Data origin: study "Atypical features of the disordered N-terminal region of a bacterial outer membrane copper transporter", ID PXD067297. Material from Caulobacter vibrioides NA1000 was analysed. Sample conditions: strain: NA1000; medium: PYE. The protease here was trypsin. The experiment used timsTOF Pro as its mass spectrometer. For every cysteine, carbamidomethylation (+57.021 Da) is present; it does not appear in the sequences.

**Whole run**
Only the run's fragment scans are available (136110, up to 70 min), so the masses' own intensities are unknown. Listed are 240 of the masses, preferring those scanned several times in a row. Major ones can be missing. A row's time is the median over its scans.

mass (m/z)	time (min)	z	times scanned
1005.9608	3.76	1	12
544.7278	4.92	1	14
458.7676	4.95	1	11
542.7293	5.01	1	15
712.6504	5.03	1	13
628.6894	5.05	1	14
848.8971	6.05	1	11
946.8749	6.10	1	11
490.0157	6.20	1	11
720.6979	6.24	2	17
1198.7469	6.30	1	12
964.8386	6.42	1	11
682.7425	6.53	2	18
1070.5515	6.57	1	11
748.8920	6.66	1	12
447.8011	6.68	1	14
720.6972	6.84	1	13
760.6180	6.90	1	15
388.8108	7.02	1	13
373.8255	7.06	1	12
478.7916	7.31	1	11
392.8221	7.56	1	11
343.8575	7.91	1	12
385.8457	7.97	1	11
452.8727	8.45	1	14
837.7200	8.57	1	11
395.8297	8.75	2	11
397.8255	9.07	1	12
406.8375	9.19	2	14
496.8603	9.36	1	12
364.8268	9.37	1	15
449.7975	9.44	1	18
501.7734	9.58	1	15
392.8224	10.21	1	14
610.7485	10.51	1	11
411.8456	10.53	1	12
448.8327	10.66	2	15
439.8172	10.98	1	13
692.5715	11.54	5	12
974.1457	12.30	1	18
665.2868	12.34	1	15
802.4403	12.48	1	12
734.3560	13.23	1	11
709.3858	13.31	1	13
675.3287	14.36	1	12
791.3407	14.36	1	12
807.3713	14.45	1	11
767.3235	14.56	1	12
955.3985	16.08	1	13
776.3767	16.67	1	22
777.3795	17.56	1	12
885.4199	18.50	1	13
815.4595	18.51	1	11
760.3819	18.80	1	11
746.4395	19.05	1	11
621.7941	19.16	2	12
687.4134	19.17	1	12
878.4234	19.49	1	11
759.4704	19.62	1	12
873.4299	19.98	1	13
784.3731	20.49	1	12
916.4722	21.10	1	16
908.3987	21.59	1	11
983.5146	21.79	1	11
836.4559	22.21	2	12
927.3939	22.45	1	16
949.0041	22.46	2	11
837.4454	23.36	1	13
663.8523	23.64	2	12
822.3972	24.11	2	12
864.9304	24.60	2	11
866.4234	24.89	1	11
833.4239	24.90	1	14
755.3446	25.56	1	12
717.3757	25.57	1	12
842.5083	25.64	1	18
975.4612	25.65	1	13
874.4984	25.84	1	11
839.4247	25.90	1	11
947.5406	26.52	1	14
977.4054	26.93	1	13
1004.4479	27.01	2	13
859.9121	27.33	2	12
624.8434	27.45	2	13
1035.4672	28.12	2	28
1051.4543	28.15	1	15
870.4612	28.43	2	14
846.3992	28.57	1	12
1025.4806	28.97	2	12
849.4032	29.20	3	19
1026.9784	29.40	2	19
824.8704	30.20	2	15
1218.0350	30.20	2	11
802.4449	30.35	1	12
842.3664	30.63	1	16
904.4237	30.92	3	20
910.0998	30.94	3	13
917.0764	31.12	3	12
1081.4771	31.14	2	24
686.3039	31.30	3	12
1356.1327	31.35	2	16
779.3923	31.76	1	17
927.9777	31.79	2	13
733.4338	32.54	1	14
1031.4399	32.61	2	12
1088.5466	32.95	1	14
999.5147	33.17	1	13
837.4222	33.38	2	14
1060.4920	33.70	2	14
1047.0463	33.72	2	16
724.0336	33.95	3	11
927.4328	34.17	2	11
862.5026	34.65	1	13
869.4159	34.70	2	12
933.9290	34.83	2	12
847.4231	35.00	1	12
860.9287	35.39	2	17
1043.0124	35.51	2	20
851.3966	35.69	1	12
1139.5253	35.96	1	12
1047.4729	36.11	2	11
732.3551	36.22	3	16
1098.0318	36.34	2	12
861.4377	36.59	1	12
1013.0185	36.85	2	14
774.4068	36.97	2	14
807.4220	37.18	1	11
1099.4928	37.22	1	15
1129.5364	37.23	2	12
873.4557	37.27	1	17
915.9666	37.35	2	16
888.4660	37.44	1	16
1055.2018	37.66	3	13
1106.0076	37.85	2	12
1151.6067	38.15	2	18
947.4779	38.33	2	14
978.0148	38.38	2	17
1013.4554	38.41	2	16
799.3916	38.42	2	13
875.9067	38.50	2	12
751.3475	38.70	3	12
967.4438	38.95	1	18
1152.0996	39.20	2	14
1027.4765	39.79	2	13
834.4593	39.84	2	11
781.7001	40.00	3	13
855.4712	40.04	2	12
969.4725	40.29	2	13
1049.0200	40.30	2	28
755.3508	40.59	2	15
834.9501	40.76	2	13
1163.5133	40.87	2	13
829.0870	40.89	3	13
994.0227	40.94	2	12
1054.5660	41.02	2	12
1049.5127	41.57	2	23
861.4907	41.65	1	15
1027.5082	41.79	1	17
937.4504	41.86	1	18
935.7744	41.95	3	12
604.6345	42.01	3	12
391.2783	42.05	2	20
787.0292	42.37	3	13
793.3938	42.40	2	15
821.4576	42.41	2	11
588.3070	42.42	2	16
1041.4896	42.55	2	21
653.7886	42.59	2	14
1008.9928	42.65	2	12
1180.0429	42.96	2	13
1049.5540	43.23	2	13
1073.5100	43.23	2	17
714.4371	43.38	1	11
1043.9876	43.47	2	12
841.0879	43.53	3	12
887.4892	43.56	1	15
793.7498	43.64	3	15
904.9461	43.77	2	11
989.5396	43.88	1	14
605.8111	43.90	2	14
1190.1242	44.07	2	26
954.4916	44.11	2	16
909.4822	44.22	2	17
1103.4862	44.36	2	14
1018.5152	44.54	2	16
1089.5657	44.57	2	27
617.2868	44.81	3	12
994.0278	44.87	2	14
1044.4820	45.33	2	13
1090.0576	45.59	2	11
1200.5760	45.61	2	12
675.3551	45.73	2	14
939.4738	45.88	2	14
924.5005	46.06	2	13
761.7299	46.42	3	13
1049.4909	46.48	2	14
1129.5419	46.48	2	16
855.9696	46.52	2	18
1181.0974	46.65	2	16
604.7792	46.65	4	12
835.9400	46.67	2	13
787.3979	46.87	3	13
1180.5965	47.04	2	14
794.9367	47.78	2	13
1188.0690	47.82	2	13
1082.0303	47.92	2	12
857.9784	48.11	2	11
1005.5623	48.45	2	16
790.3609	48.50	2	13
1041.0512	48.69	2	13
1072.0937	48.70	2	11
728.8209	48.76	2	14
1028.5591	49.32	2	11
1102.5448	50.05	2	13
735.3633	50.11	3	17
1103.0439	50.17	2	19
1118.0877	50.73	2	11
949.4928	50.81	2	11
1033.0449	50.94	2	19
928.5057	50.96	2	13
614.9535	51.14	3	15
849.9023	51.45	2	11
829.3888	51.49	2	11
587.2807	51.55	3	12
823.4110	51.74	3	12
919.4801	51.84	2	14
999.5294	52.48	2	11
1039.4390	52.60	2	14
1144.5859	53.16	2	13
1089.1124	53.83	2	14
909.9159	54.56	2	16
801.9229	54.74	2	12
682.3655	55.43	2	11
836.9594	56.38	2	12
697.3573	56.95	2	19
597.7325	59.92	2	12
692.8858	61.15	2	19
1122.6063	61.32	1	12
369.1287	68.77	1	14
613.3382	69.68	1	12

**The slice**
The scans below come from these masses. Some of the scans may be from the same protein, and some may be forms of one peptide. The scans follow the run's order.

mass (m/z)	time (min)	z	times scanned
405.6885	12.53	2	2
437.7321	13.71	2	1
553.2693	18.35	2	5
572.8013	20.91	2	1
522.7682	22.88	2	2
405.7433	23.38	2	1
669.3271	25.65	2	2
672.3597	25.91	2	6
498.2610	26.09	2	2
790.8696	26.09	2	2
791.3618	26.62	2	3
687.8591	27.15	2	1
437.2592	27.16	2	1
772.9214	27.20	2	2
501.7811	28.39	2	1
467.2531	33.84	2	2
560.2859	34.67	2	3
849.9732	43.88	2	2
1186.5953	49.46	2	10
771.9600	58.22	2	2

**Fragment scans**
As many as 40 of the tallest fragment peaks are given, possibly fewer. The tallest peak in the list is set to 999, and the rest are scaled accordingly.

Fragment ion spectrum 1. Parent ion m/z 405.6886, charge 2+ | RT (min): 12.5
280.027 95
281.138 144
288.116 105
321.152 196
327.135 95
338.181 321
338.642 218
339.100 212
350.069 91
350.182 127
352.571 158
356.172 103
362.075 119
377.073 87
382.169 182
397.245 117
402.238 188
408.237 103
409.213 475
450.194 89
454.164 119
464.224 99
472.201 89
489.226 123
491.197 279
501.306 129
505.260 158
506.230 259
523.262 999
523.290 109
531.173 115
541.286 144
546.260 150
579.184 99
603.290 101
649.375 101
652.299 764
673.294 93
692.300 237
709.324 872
Leading candidate: TGENAYR
Assignment confidence: 0.98
Protein: Small heat shock protein (CCNA_02341, A0A0H3CAF1)
Assignments: {"288.12": "b3+", "321.15": "y2-NH3+", "338.18": "y2+", "409.21": "y3+", "506.23": "y4-NH3+", "523.26": "y4+", "652.30": "y5+", "692.30": "y6-NH3+", "709.32": "y6+"}

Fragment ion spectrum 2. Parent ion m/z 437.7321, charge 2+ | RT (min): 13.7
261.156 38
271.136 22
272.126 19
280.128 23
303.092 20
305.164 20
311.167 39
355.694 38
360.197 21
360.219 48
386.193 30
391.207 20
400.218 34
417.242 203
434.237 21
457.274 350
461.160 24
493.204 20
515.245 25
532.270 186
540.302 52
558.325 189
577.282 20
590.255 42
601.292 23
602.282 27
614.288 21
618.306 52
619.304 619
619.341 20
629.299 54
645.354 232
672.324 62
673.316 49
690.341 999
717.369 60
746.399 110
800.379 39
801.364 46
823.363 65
Leading candidate: GATSTPVGGK
Assignment confidence: 0.99
Protein: Protein QmcA (CCNA_03485, A0A0H3CDE5)
Assignments: {"261.16": "y3+", "360.22": "y4+", "400.22": "y9-H2O++", "457.27": "y5+", "515.25": "b6+", "558.33": "y6+", "645.35": "y7+", "746.40": "y8+"}
Apparently also in the isolation window: GQASDIER (2+), giving y3+ 417.24, y4+ 532.27, y5+ 619.30, y6+ 690.34

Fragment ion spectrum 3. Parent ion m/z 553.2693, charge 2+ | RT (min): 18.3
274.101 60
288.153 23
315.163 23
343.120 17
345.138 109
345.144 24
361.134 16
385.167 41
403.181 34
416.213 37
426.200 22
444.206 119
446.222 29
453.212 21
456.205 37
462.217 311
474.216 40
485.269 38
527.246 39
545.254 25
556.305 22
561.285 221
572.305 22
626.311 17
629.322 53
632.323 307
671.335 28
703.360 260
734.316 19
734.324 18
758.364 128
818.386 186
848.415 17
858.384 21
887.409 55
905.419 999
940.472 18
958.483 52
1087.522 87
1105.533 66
Leading candidate: SISDAAVKGEE
Assignment confidence: 0.99
Protein: DNA-binding protein HU (CCNA_02416, A0A0H3CAE3)
Assignments: {"274.10": "internal-SDA", "288.15": "b3+", "315.16": "internal-KGE", "345.14": "internal-SDAA", "385.17": "b4-H2O+", "403.18": "b4+", "444.21": "y4-H2O+", "446.22": "a5+", "453.21": "y9++", "456.21": "b5-H2O+", "462.22": "y4+", "474.22": "b5+", "527.25": "b6-H2O+", "545.25": "b6+", "561.29": "y5+", "626.31": "b7-H2O+", "632.32": "y6+", "703.36": "y7+", "818.39": "y8+", "887.41": "y9-H2O+", "905.42": "y9+", "940.47": "b10-H2O+", "958.48": "b10+", "1105.53": "p+"}

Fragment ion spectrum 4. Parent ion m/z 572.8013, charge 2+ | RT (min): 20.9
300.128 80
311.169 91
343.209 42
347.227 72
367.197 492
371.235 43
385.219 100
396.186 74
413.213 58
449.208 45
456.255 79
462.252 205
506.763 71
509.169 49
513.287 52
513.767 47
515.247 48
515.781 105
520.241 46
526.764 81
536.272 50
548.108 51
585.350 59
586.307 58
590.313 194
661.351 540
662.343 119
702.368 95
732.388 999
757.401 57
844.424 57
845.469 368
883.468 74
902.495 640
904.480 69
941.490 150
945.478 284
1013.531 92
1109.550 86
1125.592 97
Leading candidate: GGQGLAAQDLSK
Assignment confidence: 0.99
Protein: DNA gyrase subunit A (gyrA, A0A0H3C8L4)
Assignments: {"300.13": "b4+", "347.23": "y3+", "385.22": "a5+", "396.19": "b5-NH3+", "413.21": "b5+", "462.25": "y4+", "515.78": "y10++", "590.31": "y5+", "661.35": "y6+", "732.39": "y7+", "845.47": "y8+", "902.50": "y9+", "1013.53": "y10-NH3+"}

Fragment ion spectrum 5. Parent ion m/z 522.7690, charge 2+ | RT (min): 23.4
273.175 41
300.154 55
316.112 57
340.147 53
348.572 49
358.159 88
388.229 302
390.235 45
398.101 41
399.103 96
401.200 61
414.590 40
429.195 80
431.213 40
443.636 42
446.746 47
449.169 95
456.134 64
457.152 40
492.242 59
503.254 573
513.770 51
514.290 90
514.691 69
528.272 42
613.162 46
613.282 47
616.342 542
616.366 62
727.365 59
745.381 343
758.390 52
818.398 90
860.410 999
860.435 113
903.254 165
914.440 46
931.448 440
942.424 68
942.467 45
Leading candidate: LADQ(+0.98)LDAAAR
Assignment confidence: 0.99
Protein: Small heat shock protein (CCNA_02341, A0A0H3CAF1)
Assignments: {"300.15": "b3+", "316.11": "internal-ADQ(+0.98)", "358.16": "internal-DQ(+0.98)L", "388.23": "y4+", "401.20": "a4+", "429.20": "b4+", "503.25": "y5+", "513.77": "p-H2O++", "616.34": "y6+", "727.37": "y7-H2O+", "745.38": "y7+", "860.41": "y8+", "931.45": "y9+"}

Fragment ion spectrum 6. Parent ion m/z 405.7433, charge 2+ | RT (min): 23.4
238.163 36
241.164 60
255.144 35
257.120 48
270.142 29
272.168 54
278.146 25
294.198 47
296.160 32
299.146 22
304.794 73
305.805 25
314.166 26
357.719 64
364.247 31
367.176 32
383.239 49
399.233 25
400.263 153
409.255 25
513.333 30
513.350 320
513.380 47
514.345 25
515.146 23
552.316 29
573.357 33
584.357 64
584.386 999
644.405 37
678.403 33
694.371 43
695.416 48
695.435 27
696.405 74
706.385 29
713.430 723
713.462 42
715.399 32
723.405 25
Leading candidate: PEALKPR
Assignment confidence: 0.99
Protein: Small heat shock protein (CCNA_02341, A0A0H3CAF1)
Assignments: {"255.14": "y2-NH3+", "270.14": "a3+", "272.17": "y2+", "383.24": "y3-NH3+", "400.26": "y3+", "513.35": "y4+", "584.39": "y5+", "695.42": "y6-H2O+", "696.41": "y6-NH3+", "713.43": "y6+"}

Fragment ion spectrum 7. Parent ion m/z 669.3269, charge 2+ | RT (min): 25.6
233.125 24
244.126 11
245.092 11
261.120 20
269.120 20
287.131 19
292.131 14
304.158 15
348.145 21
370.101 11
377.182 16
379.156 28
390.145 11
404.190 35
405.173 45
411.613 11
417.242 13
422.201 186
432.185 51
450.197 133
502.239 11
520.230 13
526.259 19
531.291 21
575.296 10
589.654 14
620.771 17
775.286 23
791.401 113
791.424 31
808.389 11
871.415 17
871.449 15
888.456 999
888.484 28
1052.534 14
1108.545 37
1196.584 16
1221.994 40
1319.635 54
Leading candidate: AASGYPPYNIER
Assignment confidence: 0.99
Protein: Small heat shock protein (CCNA_02341, A0A0H3CAF1)
Assignments: {"261.12": "internal-YP", "269.12": "b4-H2O+", "287.13": "b4+", "304.16": "y2+", "379.16": "internal-ASGY", "405.17": "internal-SGYP", "417.24": "y3+", "422.20": "a5+", "432.19": "b5-H2O+", "450.20": "b5+", "526.26": "y8++", "531.29": "y4+", "791.40": "y6+", "871.42": "y7-NH3+", "888.46": "y7+", "1108.55": "y9+"}

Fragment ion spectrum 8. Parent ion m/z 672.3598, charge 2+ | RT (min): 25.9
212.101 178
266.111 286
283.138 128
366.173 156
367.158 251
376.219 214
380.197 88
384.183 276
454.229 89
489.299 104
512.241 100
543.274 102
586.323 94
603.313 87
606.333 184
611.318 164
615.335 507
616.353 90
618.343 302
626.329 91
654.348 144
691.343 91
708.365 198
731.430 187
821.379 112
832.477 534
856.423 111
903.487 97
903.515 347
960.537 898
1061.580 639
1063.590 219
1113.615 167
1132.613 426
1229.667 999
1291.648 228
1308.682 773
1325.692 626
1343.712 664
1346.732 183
Leading candidate: NPATGATIEIAASK
Assignment confidence: 0.99
Protein: DNA-binding protein HU (CCNA_02416, A0A0H3CAE3)
Assignments: {"212.10": "b2+", "266.11": "b3-NH3+", "283.14": "b3+", "366.17": "b4-H2O+", "367.16": "b4-NH3+", "376.22": "y4+", "384.18": "b4+", "489.30": "y5+", "512.24": "b6+", "606.33": "y13-H2O++", "615.34": "y13++", "618.34": "y6+", "708.37": "b8-H2O+", "731.43": "y7+", "832.48": "y8+", "903.52": "y9+", "960.54": "y10+", "1061.58": "y11+", "1132.61": "y12+", "1229.67": "y13+", "1343.71": "p+"}

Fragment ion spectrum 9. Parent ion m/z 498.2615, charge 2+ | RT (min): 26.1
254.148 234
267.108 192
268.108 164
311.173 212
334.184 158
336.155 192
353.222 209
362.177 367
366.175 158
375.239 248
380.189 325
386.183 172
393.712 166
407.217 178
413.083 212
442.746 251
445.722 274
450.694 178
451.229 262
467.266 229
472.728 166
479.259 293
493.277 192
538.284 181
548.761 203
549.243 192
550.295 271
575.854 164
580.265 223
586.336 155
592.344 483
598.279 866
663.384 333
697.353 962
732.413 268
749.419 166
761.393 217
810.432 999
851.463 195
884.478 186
Leading candidate: ANLVEHIAE
Assignment confidence: 0.60
Protein: DNA gyrase subunit A (gyrA, A0A0H3C8L4), if the peptide is right
Assignments: {"366.18": "internal-VEH", "451.23": "y4-H2O+", "479.26": "internal-LVEH", "580.27": "y5-H2O+", "598.28": "y5+", "697.35": "y6+", "810.43": "y7+"}

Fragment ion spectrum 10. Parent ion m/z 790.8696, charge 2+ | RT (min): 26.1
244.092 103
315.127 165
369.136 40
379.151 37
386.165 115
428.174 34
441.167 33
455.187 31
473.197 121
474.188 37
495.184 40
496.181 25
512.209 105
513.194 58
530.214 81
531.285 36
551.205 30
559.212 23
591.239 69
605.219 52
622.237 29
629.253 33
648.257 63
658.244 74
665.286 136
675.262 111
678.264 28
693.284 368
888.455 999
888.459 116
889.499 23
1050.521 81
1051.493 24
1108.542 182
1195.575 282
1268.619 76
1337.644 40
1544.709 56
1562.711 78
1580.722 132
Relative to scan 7, this peptide measures about 243.09 Da heavier. Recurring here: that scan's y4+, y7+ and y9+. Moved by the same mass: scan 7's b4+ to 530.21 (b6+ here), b5+ to 693.28 (b7+ here).
Leading candidate: NEAASGYPPYNIER
Assignment confidence: 0.99
Protein: Small heat shock protein (CCNA_02341, A0A0H3CAF1)
Assignments: {"244.09": "b2+", "315.13": "b3+", "369.14": "b4-NH3+", "386.17": "b4+", "455.19": "b5-H2O+", "473.20": "b5+", "512.21": "b6-H2O+", "513.19": "b6-NH3+", "530.21": "b6+", "531.29": "y4+", "665.29": "a7+", "675.26": "b7-H2O+", "693.28": "b7+", "888.46": "y7+", "1108.54": "y9+", "1195.58": "y10+", "1337.64": "y12+", "1580.72": "p+"}

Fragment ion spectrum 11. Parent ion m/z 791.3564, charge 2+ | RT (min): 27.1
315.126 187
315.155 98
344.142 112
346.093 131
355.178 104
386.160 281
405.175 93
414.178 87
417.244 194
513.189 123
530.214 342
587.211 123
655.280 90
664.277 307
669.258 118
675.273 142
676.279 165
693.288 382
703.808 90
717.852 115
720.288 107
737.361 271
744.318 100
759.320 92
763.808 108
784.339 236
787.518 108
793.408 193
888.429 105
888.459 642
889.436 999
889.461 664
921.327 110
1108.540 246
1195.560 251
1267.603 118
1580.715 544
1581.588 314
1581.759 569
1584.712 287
Leading candidate: NEAASGYPPYNIER with an M+1 precursor
Assignment confidence: 0.45
Alternatives: NEAASGYPPYN(+0.98)IER, probability 0.05
A deamidated peptide is hard to tell from a heavier isotope of the unmodified one.
Protein: Small heat shock protein (CCNA_02341, A0A0H3CAF1), if the peptide is right
Assignments under the best match: {"315.13": "b3+", "386.16": "b4+", "405.18": "internal-SGYP", "417.24": "y3+", "513.19": "b6-NH3+", "530.21": "b6+", "675.27": "b7-H2O+", "676.28": "b7-H2O+ isotope", "693.29": "b7+", "888.46": "y7+", "889.46": "y7+ isotope", "1108.54": "y9+", "1195.56": "y10+", "1580.72": "p+"}

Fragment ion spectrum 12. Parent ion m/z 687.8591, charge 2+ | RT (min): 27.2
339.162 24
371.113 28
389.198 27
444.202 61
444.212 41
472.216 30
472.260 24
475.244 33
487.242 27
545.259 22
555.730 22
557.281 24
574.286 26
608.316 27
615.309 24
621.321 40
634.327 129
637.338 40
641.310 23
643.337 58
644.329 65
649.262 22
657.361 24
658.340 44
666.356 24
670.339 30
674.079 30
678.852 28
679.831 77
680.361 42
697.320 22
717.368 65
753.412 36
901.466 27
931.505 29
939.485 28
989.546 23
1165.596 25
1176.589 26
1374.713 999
Leading candidate: TPSASTLIEGEKAA
Assignment confidence: 0.99
Protein: Small heat shock protein (CCNA_02341, A0A0H3CAF1)
Assignments: {"339.16": "b4-H2O+", "444.21": "b5+", "475.24": "y5+", "545.26": "b6+", "634.33": "b13-H2O++", "637.34": "y13++", "643.34": "b13++", "658.34": "b7+", "678.85": "p-H2O++", "717.37": "y7+", "753.41": "b8-H2O+", "931.51": "y9+", "939.49": "b10-H2O+", "1176.59": "y12+", "1374.71": "p+"}

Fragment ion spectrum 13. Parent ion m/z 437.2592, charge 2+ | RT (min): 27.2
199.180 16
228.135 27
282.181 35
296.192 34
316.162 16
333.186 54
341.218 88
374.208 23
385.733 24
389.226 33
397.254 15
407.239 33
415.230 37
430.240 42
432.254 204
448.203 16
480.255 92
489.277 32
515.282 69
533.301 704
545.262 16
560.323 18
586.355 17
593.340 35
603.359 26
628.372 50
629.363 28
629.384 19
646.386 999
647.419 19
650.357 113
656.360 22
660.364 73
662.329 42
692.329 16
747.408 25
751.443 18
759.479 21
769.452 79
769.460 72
Leading candidate: NLLTVTGR
Assignment confidence: 0.99
Protein: Small heat shock protein (CCNA_02341, A0A0H3CAF1)
Assignments: {"228.14": "b2+", "316.16": "y3-NH3+", "333.19": "y3+", "341.22": "b3+", "415.23": "y4-NH3+", "432.25": "y4+", "533.30": "y5+", "628.37": "y6-H2O+", "629.36": "y6-NH3+", "646.39": "y6+", "759.48": "y7+"}

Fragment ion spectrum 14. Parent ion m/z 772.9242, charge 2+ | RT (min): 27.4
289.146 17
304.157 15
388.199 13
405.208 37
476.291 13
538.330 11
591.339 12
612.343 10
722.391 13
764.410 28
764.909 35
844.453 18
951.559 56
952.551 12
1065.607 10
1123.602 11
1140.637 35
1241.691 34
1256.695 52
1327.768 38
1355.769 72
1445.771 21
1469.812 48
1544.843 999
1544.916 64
Leading candidate: VGFTPAKQLKDAVNG
Assignment confidence: 0.99
Protein: DNA-binding protein HU (CCNA_02416, A0A0H3CAE3)
Assignments: {"289.15": "y3+", "405.21": "b4+", "612.34": "y12-H2O++", "764.41": "p-NH3++", "764.91": "p-NH3++ isotope", "844.45": "y8+", "1123.60": "y11-NH3+", "1140.64": "y11+", "1241.69": "y12+", "1256.70": "b12+", "1327.77": "a13+", "1355.77": "b13+", "1445.77": "y14+", "1469.81": "b14+", "1544.84": "p+"}

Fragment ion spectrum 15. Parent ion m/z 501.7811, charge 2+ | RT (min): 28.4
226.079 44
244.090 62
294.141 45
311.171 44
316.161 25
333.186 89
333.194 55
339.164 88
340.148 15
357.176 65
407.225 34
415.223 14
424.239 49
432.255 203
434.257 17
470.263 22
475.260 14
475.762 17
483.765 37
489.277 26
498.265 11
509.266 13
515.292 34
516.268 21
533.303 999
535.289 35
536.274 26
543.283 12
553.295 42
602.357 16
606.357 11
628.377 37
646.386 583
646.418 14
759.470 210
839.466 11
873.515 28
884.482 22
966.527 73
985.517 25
Compared with scan 13, this peptide measures about 129.04 Da heavier. Shared peaks include scan 13's y3+, y4+, y5+, y6+ and y7+. Shifted by that mass: scan 13's b2+ to 357.18 (b3+ here), b3+ to 470.26 (b4+ here).
Leading candidate: ENLLTVTGR
Assignment confidence: 0.99
Protein: Small heat shock protein (CCNA_02341, A0A0H3CAF1)
Assignments: {"226.08": "b2-H2O+", "244.09": "b2+", "316.16": "y3-NH3+", "333.19": "y3+", "339.16": "b3-H2O+", "340.15": "b3-NH3+", "357.18": "b3+", "432.26": "y4+", "470.26": "b4+", "515.29": "y5-H2O+", "533.30": "y5+", "553.30": "b5-H2O+", "628.38": "y6-H2O+", "646.39": "y6+", "759.47": "y7+", "873.52": "y8+"}

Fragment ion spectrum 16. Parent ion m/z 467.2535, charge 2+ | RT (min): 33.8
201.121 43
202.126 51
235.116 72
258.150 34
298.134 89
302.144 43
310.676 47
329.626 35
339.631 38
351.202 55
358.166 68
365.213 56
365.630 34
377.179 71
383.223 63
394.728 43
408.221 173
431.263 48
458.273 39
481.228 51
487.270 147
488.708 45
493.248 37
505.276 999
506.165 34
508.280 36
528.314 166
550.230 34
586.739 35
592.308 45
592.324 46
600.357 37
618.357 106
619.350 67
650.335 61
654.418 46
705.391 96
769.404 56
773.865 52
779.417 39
Leading candidate: EVSIPGFGK
Assignment confidence: 0.99
Protein: DNA-binding protein HU (CCNA_02416, A0A0H3CAE3)
Assignments: {"201.12": "a2+", "351.20": "y3+", "408.22": "y4+", "505.28": "y5+", "508.28": "b5-H2O+", "618.36": "y6+", "705.39": "y7+"}

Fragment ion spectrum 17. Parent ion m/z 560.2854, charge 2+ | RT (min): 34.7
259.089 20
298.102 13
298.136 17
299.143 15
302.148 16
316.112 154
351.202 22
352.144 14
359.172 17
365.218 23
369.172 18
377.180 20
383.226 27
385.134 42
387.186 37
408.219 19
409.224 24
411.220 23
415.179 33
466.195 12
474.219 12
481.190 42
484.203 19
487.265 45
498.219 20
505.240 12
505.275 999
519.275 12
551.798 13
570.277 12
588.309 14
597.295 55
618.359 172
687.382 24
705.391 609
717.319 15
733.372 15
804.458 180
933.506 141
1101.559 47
Relative to scan 16, the neutral mass is about 186.06 Da heavier. Shared peaks include scan 16's y3+, y4+, y5+, y6+ and y7+.
Leading candidate: GEEVSIPGFGK
Assignment confidence: 0.99
Protein: DNA-binding protein HU (CCNA_02416, A0A0H3CAE3)
Assignments: {"259.09": "internal-EE", "298.10": "b3-H2O+", "302.15": "internal-PGF", "316.11": "b3+", "351.20": "y3+", "359.17": "internal-PGFG", "387.19": "a4+", "408.22": "y4+", "415.18": "b4+", "484.20": "b5-H2O+", "505.28": "y5+", "618.36": "y6+", "687.38": "y7-H2O+", "705.39": "y7+", "804.46": "y8+", "933.51": "y9+"}

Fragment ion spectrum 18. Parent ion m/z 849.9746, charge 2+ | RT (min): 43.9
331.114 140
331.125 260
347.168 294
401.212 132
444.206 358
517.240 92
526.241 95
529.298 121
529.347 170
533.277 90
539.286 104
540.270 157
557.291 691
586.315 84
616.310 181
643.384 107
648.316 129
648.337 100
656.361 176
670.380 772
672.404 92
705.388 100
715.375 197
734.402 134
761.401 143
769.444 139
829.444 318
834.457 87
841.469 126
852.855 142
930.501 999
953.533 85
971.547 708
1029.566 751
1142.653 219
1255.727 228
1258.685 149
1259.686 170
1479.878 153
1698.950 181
Leading candidate: SDQILLVTDQGQLIR
Assignment confidence: 0.99
Protein: DNA gyrase subunit A (gyrA, A0A0H3C8L4)
Assignments: {"331.13": "b3+", "444.21": "b4+", "529.30": "a5+", "529.35": "y4+", "539.29": "b5-H2O+", "540.27": "b5-NH3+", "557.29": "b5+", "670.38": "b6+", "769.44": "b7+", "829.44": "y7+", "841.47": "p-NH3++", "930.50": "y8+", "1029.57": "y9+", "1142.65": "y10+", "1255.73": "y11+"}

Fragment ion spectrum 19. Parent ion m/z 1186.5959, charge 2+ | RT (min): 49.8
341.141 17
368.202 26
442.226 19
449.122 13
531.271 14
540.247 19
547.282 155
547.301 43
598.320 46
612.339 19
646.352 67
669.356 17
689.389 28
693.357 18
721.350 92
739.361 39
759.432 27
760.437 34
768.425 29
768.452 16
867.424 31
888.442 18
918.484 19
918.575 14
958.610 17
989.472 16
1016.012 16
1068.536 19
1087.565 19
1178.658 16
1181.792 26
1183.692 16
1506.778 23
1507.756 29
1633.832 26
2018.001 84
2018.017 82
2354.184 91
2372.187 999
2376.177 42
Leading candidate: GDGIVGVAVCNADQDVLLTTAAGR
Assignment confidence: 0.60
Protein: DNA gyrase subunit A (gyrA, A0A0H3C8L4), if the peptide is right
Assignments: {"442.23": "b5+", "598.32": "b7+", "669.36": "b8+", "689.39": "y7+", "768.43": "b9+", "2372.19": "p+"}

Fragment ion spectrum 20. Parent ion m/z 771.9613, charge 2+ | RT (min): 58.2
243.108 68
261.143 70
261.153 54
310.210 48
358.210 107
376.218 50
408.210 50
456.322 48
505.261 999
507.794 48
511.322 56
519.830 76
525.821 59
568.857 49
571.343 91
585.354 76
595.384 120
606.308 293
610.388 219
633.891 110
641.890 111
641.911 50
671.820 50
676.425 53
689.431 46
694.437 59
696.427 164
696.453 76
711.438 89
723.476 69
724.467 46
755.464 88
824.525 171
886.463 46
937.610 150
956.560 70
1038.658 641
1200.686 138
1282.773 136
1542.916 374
Leading candidate: TLKPGITILTPFLE
Assignment confidence: 0.99
Protein: Protein QmcA (CCNA_03485, A0A0H3CDE5)
Assignments: {"261.14": "y2+", "358.21": "internal-PFL", "408.21": "y3+", "505.26": "y4+", "511.32": "b10-NH3++", "519.83": "b10++", "595.38": "internal-PGITIL", "606.31": "y5+", "610.39": "b6+", "641.89": "b12++", "689.43": "b13-H2O++", "711.44": "b7+", "824.53": "b8+", "937.61": "b9+", "1038.66": "b10+", "1200.69": "y11+", "1282.77": "b12+", "1542.92": "p+"}

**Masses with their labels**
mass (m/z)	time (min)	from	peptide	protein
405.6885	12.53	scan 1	TGENAYR	Small heat shock protein (A0A0H3CAF1)
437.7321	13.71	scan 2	GATSTPVGGK	Protein QmcA (A0A0H3CDE5)
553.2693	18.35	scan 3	SISDAAVKGEE	DNA-binding protein HU (A0A0H3CAE3)
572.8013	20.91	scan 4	GGQGLAAQDLSK	gyrA
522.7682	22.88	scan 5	LADQ(+0.98)LDAAAR	Small heat shock protein (A0A0H3CAF1)
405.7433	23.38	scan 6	PEALKPR	Small heat shock protein (A0A0H3CAF1)
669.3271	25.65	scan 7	AASGYPPYNIER	Small heat shock protein (A0A0H3CAF1)
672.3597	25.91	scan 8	NPATGATIEIAASK	DNA-binding protein HU (A0A0H3CAE3)
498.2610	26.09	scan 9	ANLVEHIAE (uncertain)	gyrA, if the peptide is right
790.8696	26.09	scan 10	NEAASGYPPYNIER	Small heat shock protein (A0A0H3CAF1)
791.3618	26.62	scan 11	NEAASGYPPYNIER with an M+1 precursor (only a guess)	Small heat shock protein (A0A0H3CAF1), if the peptide is right
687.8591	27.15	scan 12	TPSASTLIEGEKAA	Small heat shock protein (A0A0H3CAF1)
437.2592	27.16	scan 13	NLLTVTGR	Small heat shock protein (A0A0H3CAF1)
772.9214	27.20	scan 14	VGFTPAKQLKDAVNG	DNA-binding protein HU (A0A0H3CAE3)
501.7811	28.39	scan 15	ENLLTVTGR	Small heat shock protein (A0A0H3CAF1)
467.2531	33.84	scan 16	EVSIPGFGK	DNA-binding protein HU (A0A0H3CAE3)
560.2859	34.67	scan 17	GEEVSIPGFGK	DNA-binding protein HU (A0A0H3CAE3)
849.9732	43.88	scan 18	SDQILLVTDQGQLIR	gyrA
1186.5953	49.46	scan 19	GDGIVGVAVCNADQDVLLTTAAGR (uncertain)	gyrA, if the peptide is right
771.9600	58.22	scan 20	TLKPGITILTPFLE	Protein QmcA (A0A0H3CDE5)

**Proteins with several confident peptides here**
- Scans 1, 5, 6, 7, 10, 12, 13 and 15: 8 peptides of Small heat shock protein (CCNA_02341, A0A0H3CAF1). These scans cover residues 19-49, 68-76, 127-133 and 139-152 of its 152 residues. Scan 11 may belong here too.
- Scans 2 and 20: 2 peptides of Protein QmcA (CCNA_03485, A0A0H3CDE5). These scans cover residues 41-54 and 312-321 of its 324 residues.
- Scans 3, 8, 14, 16 and 17: 5 peptides of DNA-binding protein HU (CCNA_02416, A0A0H3CAE3). These scans cover residues 32-50, 63-76 and 78-92 of its 92 residues.
- Scans 4 and 18: 2 peptides of DNA gyrase subunit A (gyrA, A0A0H3C8L4). These scans cover residues 828-839 and 853-867 of its 919 residues. Scans 9 and 19 may belong here too.